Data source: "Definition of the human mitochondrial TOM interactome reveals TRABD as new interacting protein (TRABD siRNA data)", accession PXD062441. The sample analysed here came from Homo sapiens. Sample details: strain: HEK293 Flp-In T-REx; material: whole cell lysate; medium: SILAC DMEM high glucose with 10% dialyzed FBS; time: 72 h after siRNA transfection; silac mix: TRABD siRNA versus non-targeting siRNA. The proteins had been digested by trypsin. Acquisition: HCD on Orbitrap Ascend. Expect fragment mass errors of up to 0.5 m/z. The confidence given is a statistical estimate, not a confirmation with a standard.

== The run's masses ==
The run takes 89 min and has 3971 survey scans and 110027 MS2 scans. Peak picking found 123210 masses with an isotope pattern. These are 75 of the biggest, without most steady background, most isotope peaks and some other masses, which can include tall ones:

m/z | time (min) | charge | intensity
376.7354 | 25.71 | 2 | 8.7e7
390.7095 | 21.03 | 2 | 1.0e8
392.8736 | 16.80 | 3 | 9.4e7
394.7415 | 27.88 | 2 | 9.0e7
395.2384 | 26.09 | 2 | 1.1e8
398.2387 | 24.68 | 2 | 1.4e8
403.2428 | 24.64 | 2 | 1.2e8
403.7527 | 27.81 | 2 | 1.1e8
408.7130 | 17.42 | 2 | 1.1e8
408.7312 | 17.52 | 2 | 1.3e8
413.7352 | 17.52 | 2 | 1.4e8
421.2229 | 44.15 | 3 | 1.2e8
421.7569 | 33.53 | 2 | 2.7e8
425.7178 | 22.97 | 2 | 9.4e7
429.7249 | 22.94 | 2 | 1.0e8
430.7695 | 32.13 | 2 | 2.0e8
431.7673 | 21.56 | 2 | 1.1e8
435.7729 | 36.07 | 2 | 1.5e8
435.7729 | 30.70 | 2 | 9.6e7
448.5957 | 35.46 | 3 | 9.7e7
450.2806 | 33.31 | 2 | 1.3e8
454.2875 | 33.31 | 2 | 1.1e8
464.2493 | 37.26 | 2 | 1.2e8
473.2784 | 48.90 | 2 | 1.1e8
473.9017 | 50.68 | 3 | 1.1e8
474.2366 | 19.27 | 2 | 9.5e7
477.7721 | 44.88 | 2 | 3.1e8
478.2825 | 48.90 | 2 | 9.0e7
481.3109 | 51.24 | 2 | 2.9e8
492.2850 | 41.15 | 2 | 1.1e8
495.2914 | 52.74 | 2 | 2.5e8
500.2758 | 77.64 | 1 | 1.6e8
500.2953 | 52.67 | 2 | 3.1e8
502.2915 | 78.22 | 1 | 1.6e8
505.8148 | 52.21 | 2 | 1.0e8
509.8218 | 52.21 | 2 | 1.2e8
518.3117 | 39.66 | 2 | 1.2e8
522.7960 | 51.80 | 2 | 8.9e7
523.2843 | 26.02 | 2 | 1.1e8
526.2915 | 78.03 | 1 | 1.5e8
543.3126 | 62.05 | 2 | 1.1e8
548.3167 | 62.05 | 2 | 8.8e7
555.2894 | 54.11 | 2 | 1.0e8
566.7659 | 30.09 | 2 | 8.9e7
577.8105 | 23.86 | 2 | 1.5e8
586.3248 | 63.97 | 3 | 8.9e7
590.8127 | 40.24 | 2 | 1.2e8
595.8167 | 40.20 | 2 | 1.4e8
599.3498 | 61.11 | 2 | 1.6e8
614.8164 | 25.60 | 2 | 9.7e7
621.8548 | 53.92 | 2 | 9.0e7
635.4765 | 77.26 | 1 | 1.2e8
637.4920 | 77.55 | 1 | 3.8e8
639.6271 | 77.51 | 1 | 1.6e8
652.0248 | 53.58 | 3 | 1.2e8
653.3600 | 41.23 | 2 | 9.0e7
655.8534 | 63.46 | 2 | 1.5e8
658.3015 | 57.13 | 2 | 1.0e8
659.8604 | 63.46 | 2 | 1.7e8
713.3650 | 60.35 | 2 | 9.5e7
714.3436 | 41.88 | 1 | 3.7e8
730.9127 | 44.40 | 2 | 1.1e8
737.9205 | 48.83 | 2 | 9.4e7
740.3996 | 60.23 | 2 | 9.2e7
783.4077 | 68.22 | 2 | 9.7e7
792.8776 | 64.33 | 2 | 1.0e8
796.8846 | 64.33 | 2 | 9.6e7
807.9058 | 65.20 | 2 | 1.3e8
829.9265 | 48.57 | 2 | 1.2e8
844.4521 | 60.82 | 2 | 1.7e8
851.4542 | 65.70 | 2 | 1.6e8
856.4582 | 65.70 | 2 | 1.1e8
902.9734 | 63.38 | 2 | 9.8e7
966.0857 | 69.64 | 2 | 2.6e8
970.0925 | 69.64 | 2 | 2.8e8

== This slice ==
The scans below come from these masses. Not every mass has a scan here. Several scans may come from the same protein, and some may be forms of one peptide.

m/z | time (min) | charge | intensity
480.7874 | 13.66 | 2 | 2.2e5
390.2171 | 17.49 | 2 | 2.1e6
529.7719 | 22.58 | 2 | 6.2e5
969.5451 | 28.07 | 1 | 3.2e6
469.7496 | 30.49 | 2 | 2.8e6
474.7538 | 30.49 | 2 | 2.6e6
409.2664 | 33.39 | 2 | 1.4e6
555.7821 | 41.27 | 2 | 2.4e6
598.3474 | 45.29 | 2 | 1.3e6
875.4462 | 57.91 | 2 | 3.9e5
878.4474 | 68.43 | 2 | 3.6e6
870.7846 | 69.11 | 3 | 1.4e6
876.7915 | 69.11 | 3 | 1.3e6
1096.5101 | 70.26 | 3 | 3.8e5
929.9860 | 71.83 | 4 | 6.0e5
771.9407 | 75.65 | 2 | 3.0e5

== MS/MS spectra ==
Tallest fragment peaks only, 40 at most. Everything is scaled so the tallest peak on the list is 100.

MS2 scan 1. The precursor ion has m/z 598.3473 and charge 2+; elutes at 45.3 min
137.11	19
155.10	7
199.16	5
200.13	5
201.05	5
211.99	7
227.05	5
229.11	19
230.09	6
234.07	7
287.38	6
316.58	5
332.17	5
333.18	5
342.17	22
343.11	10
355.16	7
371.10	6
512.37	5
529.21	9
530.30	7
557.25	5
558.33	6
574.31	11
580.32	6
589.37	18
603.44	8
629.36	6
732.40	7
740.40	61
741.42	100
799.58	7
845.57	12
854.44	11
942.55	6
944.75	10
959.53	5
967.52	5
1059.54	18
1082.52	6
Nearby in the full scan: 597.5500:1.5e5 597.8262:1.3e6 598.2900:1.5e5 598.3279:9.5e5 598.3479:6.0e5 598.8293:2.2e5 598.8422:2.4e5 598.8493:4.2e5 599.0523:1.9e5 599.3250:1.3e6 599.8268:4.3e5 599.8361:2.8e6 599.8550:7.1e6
Top hit: K(+8.01)DVLETFTVK(+8.01) (99%)
Protein: CD9 antigen (CD9, P21926)
Matched peaks: y1-H2O = 137.11 | precursor-H2O++ = 589.37 | y9 = 1059.54 | y7 = 845.57 | y8 = 944.75 | y5 = 603.44 | y1 = 155.10 | b2-H2O = 234.07 | y3 = 355.16 | y6 = 732.40 | b8 = 942.55

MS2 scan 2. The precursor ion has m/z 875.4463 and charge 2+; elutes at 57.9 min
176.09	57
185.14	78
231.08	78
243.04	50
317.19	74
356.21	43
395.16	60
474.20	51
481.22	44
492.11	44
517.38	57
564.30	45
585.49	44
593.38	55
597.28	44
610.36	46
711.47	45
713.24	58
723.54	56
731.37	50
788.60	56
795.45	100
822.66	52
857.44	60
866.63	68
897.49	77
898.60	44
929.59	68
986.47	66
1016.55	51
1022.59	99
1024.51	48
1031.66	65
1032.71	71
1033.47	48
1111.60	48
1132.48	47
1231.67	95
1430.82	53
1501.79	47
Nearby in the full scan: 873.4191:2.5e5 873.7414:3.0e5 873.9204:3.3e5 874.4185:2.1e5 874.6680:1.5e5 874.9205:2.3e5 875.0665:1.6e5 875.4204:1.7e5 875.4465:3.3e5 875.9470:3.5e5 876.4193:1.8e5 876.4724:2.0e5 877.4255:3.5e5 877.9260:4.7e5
Top hit: FTAGDFSTTVIQNVNK(+8.01) (99%)
Protein: V-type proton ATPase subunit D (ATP6V1D, Q9Y5K8)
Matched peaks: precursor-H2O++ = 866.63 | y6 = 723.54 | y13 = 1430.82 | y7 = 822.66 | b5-H2O = 474.20 | y9 = 1024.51 | y10 = 1111.60 | y14 = 1501.79 | y5 = 610.36 | b5 = 492.11

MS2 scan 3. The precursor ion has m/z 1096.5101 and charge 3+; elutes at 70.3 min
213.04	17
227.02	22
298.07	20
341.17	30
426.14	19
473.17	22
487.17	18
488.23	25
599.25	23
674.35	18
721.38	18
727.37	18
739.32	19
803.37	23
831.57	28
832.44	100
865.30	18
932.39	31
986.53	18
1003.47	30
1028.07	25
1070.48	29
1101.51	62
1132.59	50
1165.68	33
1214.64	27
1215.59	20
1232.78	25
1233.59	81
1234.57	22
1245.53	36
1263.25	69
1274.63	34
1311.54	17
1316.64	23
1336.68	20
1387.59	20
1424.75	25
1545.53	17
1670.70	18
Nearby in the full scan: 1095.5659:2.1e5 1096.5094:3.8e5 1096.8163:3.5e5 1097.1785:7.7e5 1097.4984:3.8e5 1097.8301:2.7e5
Top hit: K(+8.01)SDLFQDDLYPDTAGPEAALEAEEWFEGK(+8.01) (99%)
Protein: Coronin-1C (CORO1C, Q9ULV4)
Matched peaks: b10 = 1233.59 | y9 = 1132.59 | y10 = 1245.53 | y21++ = 1165.68 | y7 = 932.39 | y8 = 1003.47 | y3 = 341.17 | b9 = 1070.48 | y22-H2O++ = 1214.64 | y4 = 488.23 | y19++ = 1028.07 | b5 = 599.25 | y11 = 1316.64 | y6 = 803.37 | b10 isotope = 1234.57 | b4++ = 227.02 | y12 = 1387.59 | y5 = 674.35 | y15 = 1670.70 | b6 = 727.37 | b18++ = 986.53

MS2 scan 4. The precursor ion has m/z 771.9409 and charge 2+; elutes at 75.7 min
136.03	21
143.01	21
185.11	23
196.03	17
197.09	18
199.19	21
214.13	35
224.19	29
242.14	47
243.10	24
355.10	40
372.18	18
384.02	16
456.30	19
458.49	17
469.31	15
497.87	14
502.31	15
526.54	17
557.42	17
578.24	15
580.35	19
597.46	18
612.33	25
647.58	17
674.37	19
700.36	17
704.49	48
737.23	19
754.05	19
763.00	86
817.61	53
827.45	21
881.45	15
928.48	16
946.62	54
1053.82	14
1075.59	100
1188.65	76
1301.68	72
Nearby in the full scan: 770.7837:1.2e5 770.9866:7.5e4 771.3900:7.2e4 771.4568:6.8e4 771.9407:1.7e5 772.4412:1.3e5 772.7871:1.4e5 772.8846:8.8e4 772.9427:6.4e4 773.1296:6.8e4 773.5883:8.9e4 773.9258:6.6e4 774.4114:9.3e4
Top hit: QLILEEIFTSLAR(+10.01) (99%)
Protein: Nipped-B-like protein (NIPBL, Q6KC79)
Matched peaks: y9 = 1075.59 | precursor-H2O++ = 763.00 | y10 = 1188.65 | y11 = 1301.68 | y8 = 946.62 | y7 = 817.61 | y6 = 704.49 | b2 = 242.14 | b3 = 355.10 | a2 = 214.13 | b2-H2O = 224.19 | y1 = 185.11 | y4 = 456.30 | b5-NH3 = 580.35 | b5 = 597.46 | y5 = 557.42 | y8-H2O = 928.48

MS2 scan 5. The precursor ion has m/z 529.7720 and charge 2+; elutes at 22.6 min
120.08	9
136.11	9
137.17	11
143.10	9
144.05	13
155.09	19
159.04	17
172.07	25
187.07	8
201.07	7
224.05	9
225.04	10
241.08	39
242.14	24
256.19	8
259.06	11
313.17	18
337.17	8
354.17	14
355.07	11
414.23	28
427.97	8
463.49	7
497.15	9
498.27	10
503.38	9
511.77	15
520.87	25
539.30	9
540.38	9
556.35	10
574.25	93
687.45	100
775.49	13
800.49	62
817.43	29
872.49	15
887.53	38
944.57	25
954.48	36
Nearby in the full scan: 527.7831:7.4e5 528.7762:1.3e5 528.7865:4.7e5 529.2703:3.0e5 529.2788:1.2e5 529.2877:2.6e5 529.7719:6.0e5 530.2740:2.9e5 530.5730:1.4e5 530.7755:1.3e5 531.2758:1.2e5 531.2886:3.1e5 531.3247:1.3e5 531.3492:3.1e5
Top hit: NGSLIC(+57.02)TASK(+8.01) (99%)
Protein: Coronin-1C (CORO1C, Q9ULV4)
Matched peaks: y6 = 687.45 | y5 = 574.25 | y7 = 800.49 | b3-H2O = 241.08 | y8 = 887.53 | b8 = 817.43 | y4 = 414.23 | b2 = 172.07 | precursor-H2O++ = 520.87 | y9 = 944.57 | y1 or b2-NH3 = 155.09 | y3 = 313.17 | b4-H2O = 354.17 | a2 = 144.05 | b3 = 259.06 | y1-H2O = 137.17 | y5-H2O = 556.35 | y2-NH3 = 225.04 | y2-H2O = 224.05

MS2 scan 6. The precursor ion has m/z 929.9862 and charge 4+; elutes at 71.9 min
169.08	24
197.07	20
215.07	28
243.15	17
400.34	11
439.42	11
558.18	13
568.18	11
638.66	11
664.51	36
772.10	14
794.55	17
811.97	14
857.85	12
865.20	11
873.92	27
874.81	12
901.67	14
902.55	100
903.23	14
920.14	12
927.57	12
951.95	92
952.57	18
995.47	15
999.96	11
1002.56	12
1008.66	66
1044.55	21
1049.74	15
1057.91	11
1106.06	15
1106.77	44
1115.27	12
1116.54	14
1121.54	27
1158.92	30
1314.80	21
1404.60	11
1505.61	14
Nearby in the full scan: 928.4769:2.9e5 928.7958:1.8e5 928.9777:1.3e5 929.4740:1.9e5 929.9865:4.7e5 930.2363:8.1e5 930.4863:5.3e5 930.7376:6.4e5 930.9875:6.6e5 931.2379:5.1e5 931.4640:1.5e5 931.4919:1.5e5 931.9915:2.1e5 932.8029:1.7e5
Top hit: ELLTEFGYK(+8.01)GEETPVIVGSALC(+57.02)ALEGR(+10.01)DPELGLK(+8.01) (98%)
Protein: Elongation factor Tu, mitochondrial (TUFM, P49411)
Matched peaks: y17++ = 902.55 | y18++ = 951.95 | y19++ = 1008.66 | y21++ = 1106.77 | y6 = 664.51 | y32+++ = 1158.92 | a2 = 215.07 | y16++ = 873.92 | b21++ or y31+++ = 1121.54 | y25++ = 1314.80 | b2 = 243.15 | b13 = 1505.61 | y22+++ = 772.10 | y8-H2O = 927.57 | y24+++ = 857.85 | y9 = 1002.56 | b12 = 1404.60 | b5-H2O = 568.18 | b11++ = 638.66 | y20++ = 1057.91

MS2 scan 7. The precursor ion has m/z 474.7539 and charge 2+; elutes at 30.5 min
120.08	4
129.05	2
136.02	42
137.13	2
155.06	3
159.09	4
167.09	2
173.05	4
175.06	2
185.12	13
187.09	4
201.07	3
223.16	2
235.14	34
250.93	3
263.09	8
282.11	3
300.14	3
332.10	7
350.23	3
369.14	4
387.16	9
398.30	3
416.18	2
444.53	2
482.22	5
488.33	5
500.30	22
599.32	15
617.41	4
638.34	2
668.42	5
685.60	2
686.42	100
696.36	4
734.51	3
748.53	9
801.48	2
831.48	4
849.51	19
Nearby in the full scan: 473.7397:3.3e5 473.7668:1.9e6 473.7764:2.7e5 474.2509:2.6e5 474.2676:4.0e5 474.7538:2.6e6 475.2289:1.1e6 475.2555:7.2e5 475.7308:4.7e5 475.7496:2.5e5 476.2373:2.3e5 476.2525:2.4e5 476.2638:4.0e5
Top hit: VYSVLSDR(+10.01) (99%)
Protein: DnaJ homolog subfamily C member 9 (DNAJC9, Q8WXX5)
Matched peaks: y6 = 686.42 | Y immonium = 136.02 | a2 = 235.14 | y4 = 500.30 | y7 = 849.51 | y5 = 599.32 | y1 = 185.12 | y3 = 387.16 | b2 = 263.09 | b3-H2O = 332.10 | y6-H2O = 668.42 | y4-H2O = 482.22 | y7-H2O = 831.48 | y3-H2O = 369.14 | b3 = 350.23 | y2-H2O = 282.11 | y2 = 300.14 | y7-H2O++ = 416.18 | y1-H2O = 167.09

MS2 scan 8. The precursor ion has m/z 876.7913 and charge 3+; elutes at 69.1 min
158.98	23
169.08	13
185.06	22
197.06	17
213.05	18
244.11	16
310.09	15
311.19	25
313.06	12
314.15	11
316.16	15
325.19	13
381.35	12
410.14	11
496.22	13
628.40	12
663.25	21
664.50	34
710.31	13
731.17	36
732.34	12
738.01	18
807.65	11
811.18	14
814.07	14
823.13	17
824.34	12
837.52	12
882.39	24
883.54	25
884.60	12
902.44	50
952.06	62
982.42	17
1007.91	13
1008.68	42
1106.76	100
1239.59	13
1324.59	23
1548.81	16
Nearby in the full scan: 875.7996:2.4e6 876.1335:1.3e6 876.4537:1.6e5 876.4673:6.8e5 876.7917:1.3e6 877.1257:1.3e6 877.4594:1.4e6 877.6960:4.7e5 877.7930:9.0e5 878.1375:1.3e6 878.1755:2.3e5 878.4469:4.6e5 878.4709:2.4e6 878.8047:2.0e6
Relative to scan 6, the neutral mass is about 1088.56 Da lighter. Recurring here: that scan's y6, y17++, y18++, y19++ and y21++. Shifted by that mass: that scan's b12 to 316.16 (b3 here).
Top hit: GEETPVIVGSALC(+57.02)ALEGR(+10.01)DPELGLK(+8.01) (90%)
Protein: Elongation factor Tu, mitochondrial (TUFM, P49411)
Matched peaks: y21++ = 1106.76 | y18++ = 952.06 | y17++ = 902.44 | y19++ = 1008.68 | y6 = 664.50 | b9 = 882.39 | a2 = 158.98 | b3 = 316.16 | b16++ = 814.07 | y3 = 325.19 | b2-H2O = 169.08 | b5-H2O = 496.22

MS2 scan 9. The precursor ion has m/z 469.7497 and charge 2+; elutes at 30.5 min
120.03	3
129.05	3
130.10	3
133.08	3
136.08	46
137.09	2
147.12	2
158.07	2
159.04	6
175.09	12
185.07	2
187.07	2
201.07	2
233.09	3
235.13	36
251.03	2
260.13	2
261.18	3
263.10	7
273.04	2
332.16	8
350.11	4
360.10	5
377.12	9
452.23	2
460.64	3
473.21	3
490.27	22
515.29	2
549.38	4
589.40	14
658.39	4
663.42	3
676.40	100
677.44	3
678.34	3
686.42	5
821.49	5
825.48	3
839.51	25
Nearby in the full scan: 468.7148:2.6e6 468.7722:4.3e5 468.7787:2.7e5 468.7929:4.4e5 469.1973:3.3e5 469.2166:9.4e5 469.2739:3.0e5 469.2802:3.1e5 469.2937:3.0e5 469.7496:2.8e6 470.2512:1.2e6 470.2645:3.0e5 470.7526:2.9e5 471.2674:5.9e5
Relative to scan 7, this peptide measures about 10.01 Da lighter. Recurring here: scan 7's b2 and b3. Moved by the same mass: that scan's y1 to 175.09, y3 to 377.12, y4 to 490.27, y5 to 589.40, y6 to 676.40.
Top hit: VYSVLSDR (99%)
Protein: DnaJ homolog subfamily C member 9 (DNAJC9, Q8WXX5)
Matched peaks: y6 = 676.40 | Y immonium = 136.08 | a2 = 235.13 | y7 = 839.51 | y4 = 490.27 | y5 = 589.40 | y1 = 175.09 | y3 = 377.12 | b3-H2O = 332.16 | b2 = 263.10 | y7-H2O = 821.49 | y3-NH3 = 360.10 | y6-H2O = 658.39 | b3 = 350.11 | y4-NH3 = 473.21 | y6 isotope = 677.44 | y1-NH3 = 158.07 | y2-NH3 = 273.04

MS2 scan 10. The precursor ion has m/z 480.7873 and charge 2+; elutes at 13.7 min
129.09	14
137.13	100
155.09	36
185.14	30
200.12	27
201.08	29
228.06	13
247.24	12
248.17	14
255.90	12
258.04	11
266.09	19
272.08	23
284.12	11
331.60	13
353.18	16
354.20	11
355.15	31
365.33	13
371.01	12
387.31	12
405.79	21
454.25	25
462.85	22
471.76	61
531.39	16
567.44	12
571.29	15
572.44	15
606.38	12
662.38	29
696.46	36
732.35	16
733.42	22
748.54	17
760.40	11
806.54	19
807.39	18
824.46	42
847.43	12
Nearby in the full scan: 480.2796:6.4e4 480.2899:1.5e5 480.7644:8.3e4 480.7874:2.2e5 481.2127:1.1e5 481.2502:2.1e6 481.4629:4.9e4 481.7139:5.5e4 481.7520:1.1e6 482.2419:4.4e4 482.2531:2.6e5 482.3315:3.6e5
Top hit: K(+8.01)QEIVAEK(+8.01) (99%)
Protein: Coronin-1C (CORO1C, Q9ULV4)
Matched peaks: y1-H2O = 137.13 | precursor-H2O++ = 471.76 | y7 = 824.46 | y6 = 696.46 | y1 = 155.09 | y3 = 355.15 | y4 = 454.25 | b2-NH3 = 248.17 | b2-H2O = 247.24 | y5 = 567.44 | b5 = 606.38 | y2 = 284.12

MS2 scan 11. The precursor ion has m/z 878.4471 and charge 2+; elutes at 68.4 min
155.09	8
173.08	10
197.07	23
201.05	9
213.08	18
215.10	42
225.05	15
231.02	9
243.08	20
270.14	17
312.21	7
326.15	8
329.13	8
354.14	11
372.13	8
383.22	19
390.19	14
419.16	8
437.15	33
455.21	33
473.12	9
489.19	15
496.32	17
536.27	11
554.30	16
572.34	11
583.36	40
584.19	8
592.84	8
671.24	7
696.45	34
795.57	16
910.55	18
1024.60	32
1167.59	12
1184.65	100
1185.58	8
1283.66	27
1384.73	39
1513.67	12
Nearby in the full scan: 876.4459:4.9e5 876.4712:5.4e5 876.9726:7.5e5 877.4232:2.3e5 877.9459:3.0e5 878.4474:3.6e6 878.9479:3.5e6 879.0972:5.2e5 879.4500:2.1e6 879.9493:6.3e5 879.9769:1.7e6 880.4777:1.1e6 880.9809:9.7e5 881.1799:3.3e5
Top hit: ELETVC(+57.02)NDVLSLLDK(+8.01) (99%)
Protein: 14-3-3 protein eta (YWHAH, Q04917)
Matched peaks: y10 = 1184.65 | a2 = 215.10 | y5 = 583.36 | y12 = 1384.73 | y6 = 696.45 | b4-H2O = 455.21 | y9 = 1024.60 | y11 = 1283.66 | b2 = 243.08 | y3 = 383.22 | y8 = 910.55 | y4 = 496.32 | y2 = 270.14 | y7 = 795.57 | b5-H2O = 554.30 | b2-H2O = 225.05 | y13 = 1513.67 | y10-NH3 = 1167.59 | b5 = 572.34 | b3-H2O = 354.14 | b4 = 473.12 | y5 isotope = 584.19 | y10++ = 592.84 | b3 = 372.13 | y1 = 155.09 | y10 isotope = 1185.58

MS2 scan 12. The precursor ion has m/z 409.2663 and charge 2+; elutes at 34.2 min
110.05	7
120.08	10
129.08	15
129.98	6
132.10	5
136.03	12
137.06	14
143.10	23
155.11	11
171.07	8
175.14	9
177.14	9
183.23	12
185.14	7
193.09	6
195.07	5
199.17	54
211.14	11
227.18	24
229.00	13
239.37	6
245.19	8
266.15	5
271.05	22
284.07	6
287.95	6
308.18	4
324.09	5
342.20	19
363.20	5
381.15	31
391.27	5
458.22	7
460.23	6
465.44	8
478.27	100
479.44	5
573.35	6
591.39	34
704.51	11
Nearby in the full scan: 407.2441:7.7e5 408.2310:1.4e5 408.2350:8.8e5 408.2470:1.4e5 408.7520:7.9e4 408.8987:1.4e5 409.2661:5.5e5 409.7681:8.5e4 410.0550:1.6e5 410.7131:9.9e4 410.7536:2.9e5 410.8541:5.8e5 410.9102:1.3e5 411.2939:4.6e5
Top hit: IILPPEK(+8.01) (99%)
Protein: Elongation factor Tu, mitochondrial (TUFM, P49411)
Matched peaks: y4 = 478.27 | a2 = 199.17 | y5 = 591.39 | y3 = 381.15 | b2 = 227.18 | y1-H2O = 137.06 | y6 = 704.51 | y1 = 155.11 | y5-H2O = 573.35 | y2 = 284.07 | y4-H2O = 460.23 | y2-H2O = 266.15 | y4 isotope = 479.44 | y3-H2O = 363.20

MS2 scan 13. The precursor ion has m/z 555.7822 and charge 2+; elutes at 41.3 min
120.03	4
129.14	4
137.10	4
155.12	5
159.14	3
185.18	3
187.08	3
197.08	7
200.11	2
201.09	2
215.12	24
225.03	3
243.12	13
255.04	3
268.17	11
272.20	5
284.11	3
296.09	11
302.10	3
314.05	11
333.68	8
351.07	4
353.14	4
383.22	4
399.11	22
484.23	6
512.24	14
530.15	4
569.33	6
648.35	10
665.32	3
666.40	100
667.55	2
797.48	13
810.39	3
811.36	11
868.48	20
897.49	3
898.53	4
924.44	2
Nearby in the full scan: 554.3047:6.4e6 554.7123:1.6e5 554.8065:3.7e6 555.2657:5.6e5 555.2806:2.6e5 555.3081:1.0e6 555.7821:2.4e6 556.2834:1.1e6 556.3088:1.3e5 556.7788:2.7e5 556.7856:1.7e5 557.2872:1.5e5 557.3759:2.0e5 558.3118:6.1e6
Top hit: ELAMPGEDLK(+8.01) (99%)
Protein: Elongation factor Tu, mitochondrial (TUFM, P49411)
Matched peaks: y6 = 666.40 | a2 = 215.12 | y7++ = 399.11 | y8 = 868.48 | y4 = 512.24 | y7 = 797.48 | b2 = 243.12 | b3-H2O = 296.09 | y2 = 268.17 | b3 = 314.05 | y6-H2O = 648.35 | y6++ = 333.68 | y5 = 569.33 | y1 = 155.12 | y3 = 383.22 | y1-H2O = 137.10 | b2-H2O = 225.03 | y6 isotope = 667.55

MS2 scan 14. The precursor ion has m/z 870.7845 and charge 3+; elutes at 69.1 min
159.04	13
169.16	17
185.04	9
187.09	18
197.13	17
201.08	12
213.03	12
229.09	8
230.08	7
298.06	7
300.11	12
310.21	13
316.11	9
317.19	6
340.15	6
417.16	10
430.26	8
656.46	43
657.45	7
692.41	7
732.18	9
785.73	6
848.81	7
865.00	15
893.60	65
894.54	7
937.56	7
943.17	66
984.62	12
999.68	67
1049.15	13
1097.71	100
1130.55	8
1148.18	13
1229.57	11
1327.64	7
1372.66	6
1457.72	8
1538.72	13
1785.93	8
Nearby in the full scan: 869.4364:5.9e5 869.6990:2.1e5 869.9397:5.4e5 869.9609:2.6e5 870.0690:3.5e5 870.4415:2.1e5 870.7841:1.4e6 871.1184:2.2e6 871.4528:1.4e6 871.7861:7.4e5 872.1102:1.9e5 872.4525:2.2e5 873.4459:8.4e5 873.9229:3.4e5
Compared with scan 8, the neutral mass is about 18.02 Da lighter. Recurring here: that scan's b3. Shifted by that mass, divided by the ion's charge: that scan's y17++ to 893.60, y18++ to 943.17, y19++ to 999.68, y21++ to 1097.71.
Top hit: GEETPVIVGSALC(+57.02)ALEGRDPELGLK (99%)
Protein: Elongation factor Tu, mitochondrial (TUFM, P49411)
Matched peaks: y21++ = 1097.71 | y19++ = 999.68 | y18++ = 943.17 | y17++ = 893.60 | y6 = 656.46 | b2 = 187.09 | b2-H2O = 169.16 | y20++ = 1049.15 | a2 = 159.04 | y22++ = 1148.18 | y3-NH3 = 300.11 | y9 = 984.62 | b4 = 417.16 | b3 = 316.11 | y21+++ = 732.18 | y17 = 1785.93 | y4 = 430.26 | y13 = 1457.72 | b3-H2O = 298.06 | y14++ = 785.73

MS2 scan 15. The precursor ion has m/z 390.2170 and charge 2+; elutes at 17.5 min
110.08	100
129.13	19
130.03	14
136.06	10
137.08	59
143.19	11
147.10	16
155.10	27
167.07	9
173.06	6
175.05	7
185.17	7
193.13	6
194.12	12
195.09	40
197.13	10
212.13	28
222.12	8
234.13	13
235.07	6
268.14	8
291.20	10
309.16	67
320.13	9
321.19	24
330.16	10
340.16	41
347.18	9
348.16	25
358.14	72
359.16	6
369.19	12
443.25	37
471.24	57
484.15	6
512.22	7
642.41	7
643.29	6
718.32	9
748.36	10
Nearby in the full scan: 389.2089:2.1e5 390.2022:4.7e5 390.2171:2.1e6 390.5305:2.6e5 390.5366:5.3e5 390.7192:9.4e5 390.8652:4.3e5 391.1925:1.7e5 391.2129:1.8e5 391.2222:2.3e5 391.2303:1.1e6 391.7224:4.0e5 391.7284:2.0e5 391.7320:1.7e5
Top hit: HGYIPGK(+8.01) (99%)
Protein: Coronin-1C (CORO1C, Q9ULV4)
Matched peaks: b3 = 358.14 | y3 = 309.16 | y1-H2O = 137.08 | b4 = 471.24 | b3-H2O = 340.16 | b2 = 195.09 | y2 = 212.13 | y1 = 155.10 | y2-H2O = 194.12 | y3-H2O = 291.20 | Y immonium = 136.06 | a3 = 330.16 | a2 = 167.07 | y6 = 642.41 | b3 isotope = 359.16

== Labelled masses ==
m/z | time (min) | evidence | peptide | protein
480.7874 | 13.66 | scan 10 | K(+8.01)QEIVAEK(+8.01) | CORO1C
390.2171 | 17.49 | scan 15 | HGYIPGK(+8.01) | CORO1C
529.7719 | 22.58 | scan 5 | NGSLIC(+57.02)TASK(+8.01) | CORO1C
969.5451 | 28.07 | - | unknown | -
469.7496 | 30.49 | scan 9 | VYSVLSDR | DNAJC9
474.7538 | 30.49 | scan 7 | VYSVLSDR(+10.01) | DNAJC9
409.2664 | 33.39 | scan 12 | IILPPEK(+8.01) | TUFM
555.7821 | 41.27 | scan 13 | ELAMPGEDLK(+8.01) | TUFM
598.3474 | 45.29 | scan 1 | K(+8.01)DVLETFTVK(+8.01) | CD9
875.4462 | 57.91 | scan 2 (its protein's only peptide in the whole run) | FTAGDFSTTVIQNVNK(+8.01) | ATP6V1D (rests on one peptide)
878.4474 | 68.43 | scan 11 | ELETVC(+57.02)NDVLSLLDK(+8.01) | YWHAH
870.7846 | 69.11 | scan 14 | GEETPVIVGSALC(+57.02)ALEGRDPELGLK | TUFM
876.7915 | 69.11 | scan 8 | GEETPVIVGSALC(+57.02)ALEGR(+10.01)DPELGLK(+8.01) | TUFM
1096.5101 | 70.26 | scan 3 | K(+8.01)SDLFQDDLYPDTAGPEAALEAEEWFEGK(+8.01) | CORO1C
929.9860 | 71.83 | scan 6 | ELLTEFGYK(+8.01)GEETPVIVGSALC(+57.02)ALEGR(+10.01)DPELGLK(+8.01) | TUFM
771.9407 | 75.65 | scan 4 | QLILEEIFTSLAR(+10.01) | NIPBL

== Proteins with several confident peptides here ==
- Scans 3, 5, 10 and 15: 4 peptides of Coronin-1C (CORO1C, Q9ULV4). These scans cover residues 185-194, 205-212, 353-381 and 392-398 of its 474 residues.
- Scans 6, 8, 12, 13 and 14: 4 peptides of Elongation factor Tu, mitochondrial (TUFM, P49411). These scans cover residues 204-237 and 392-408 of its 455 residues.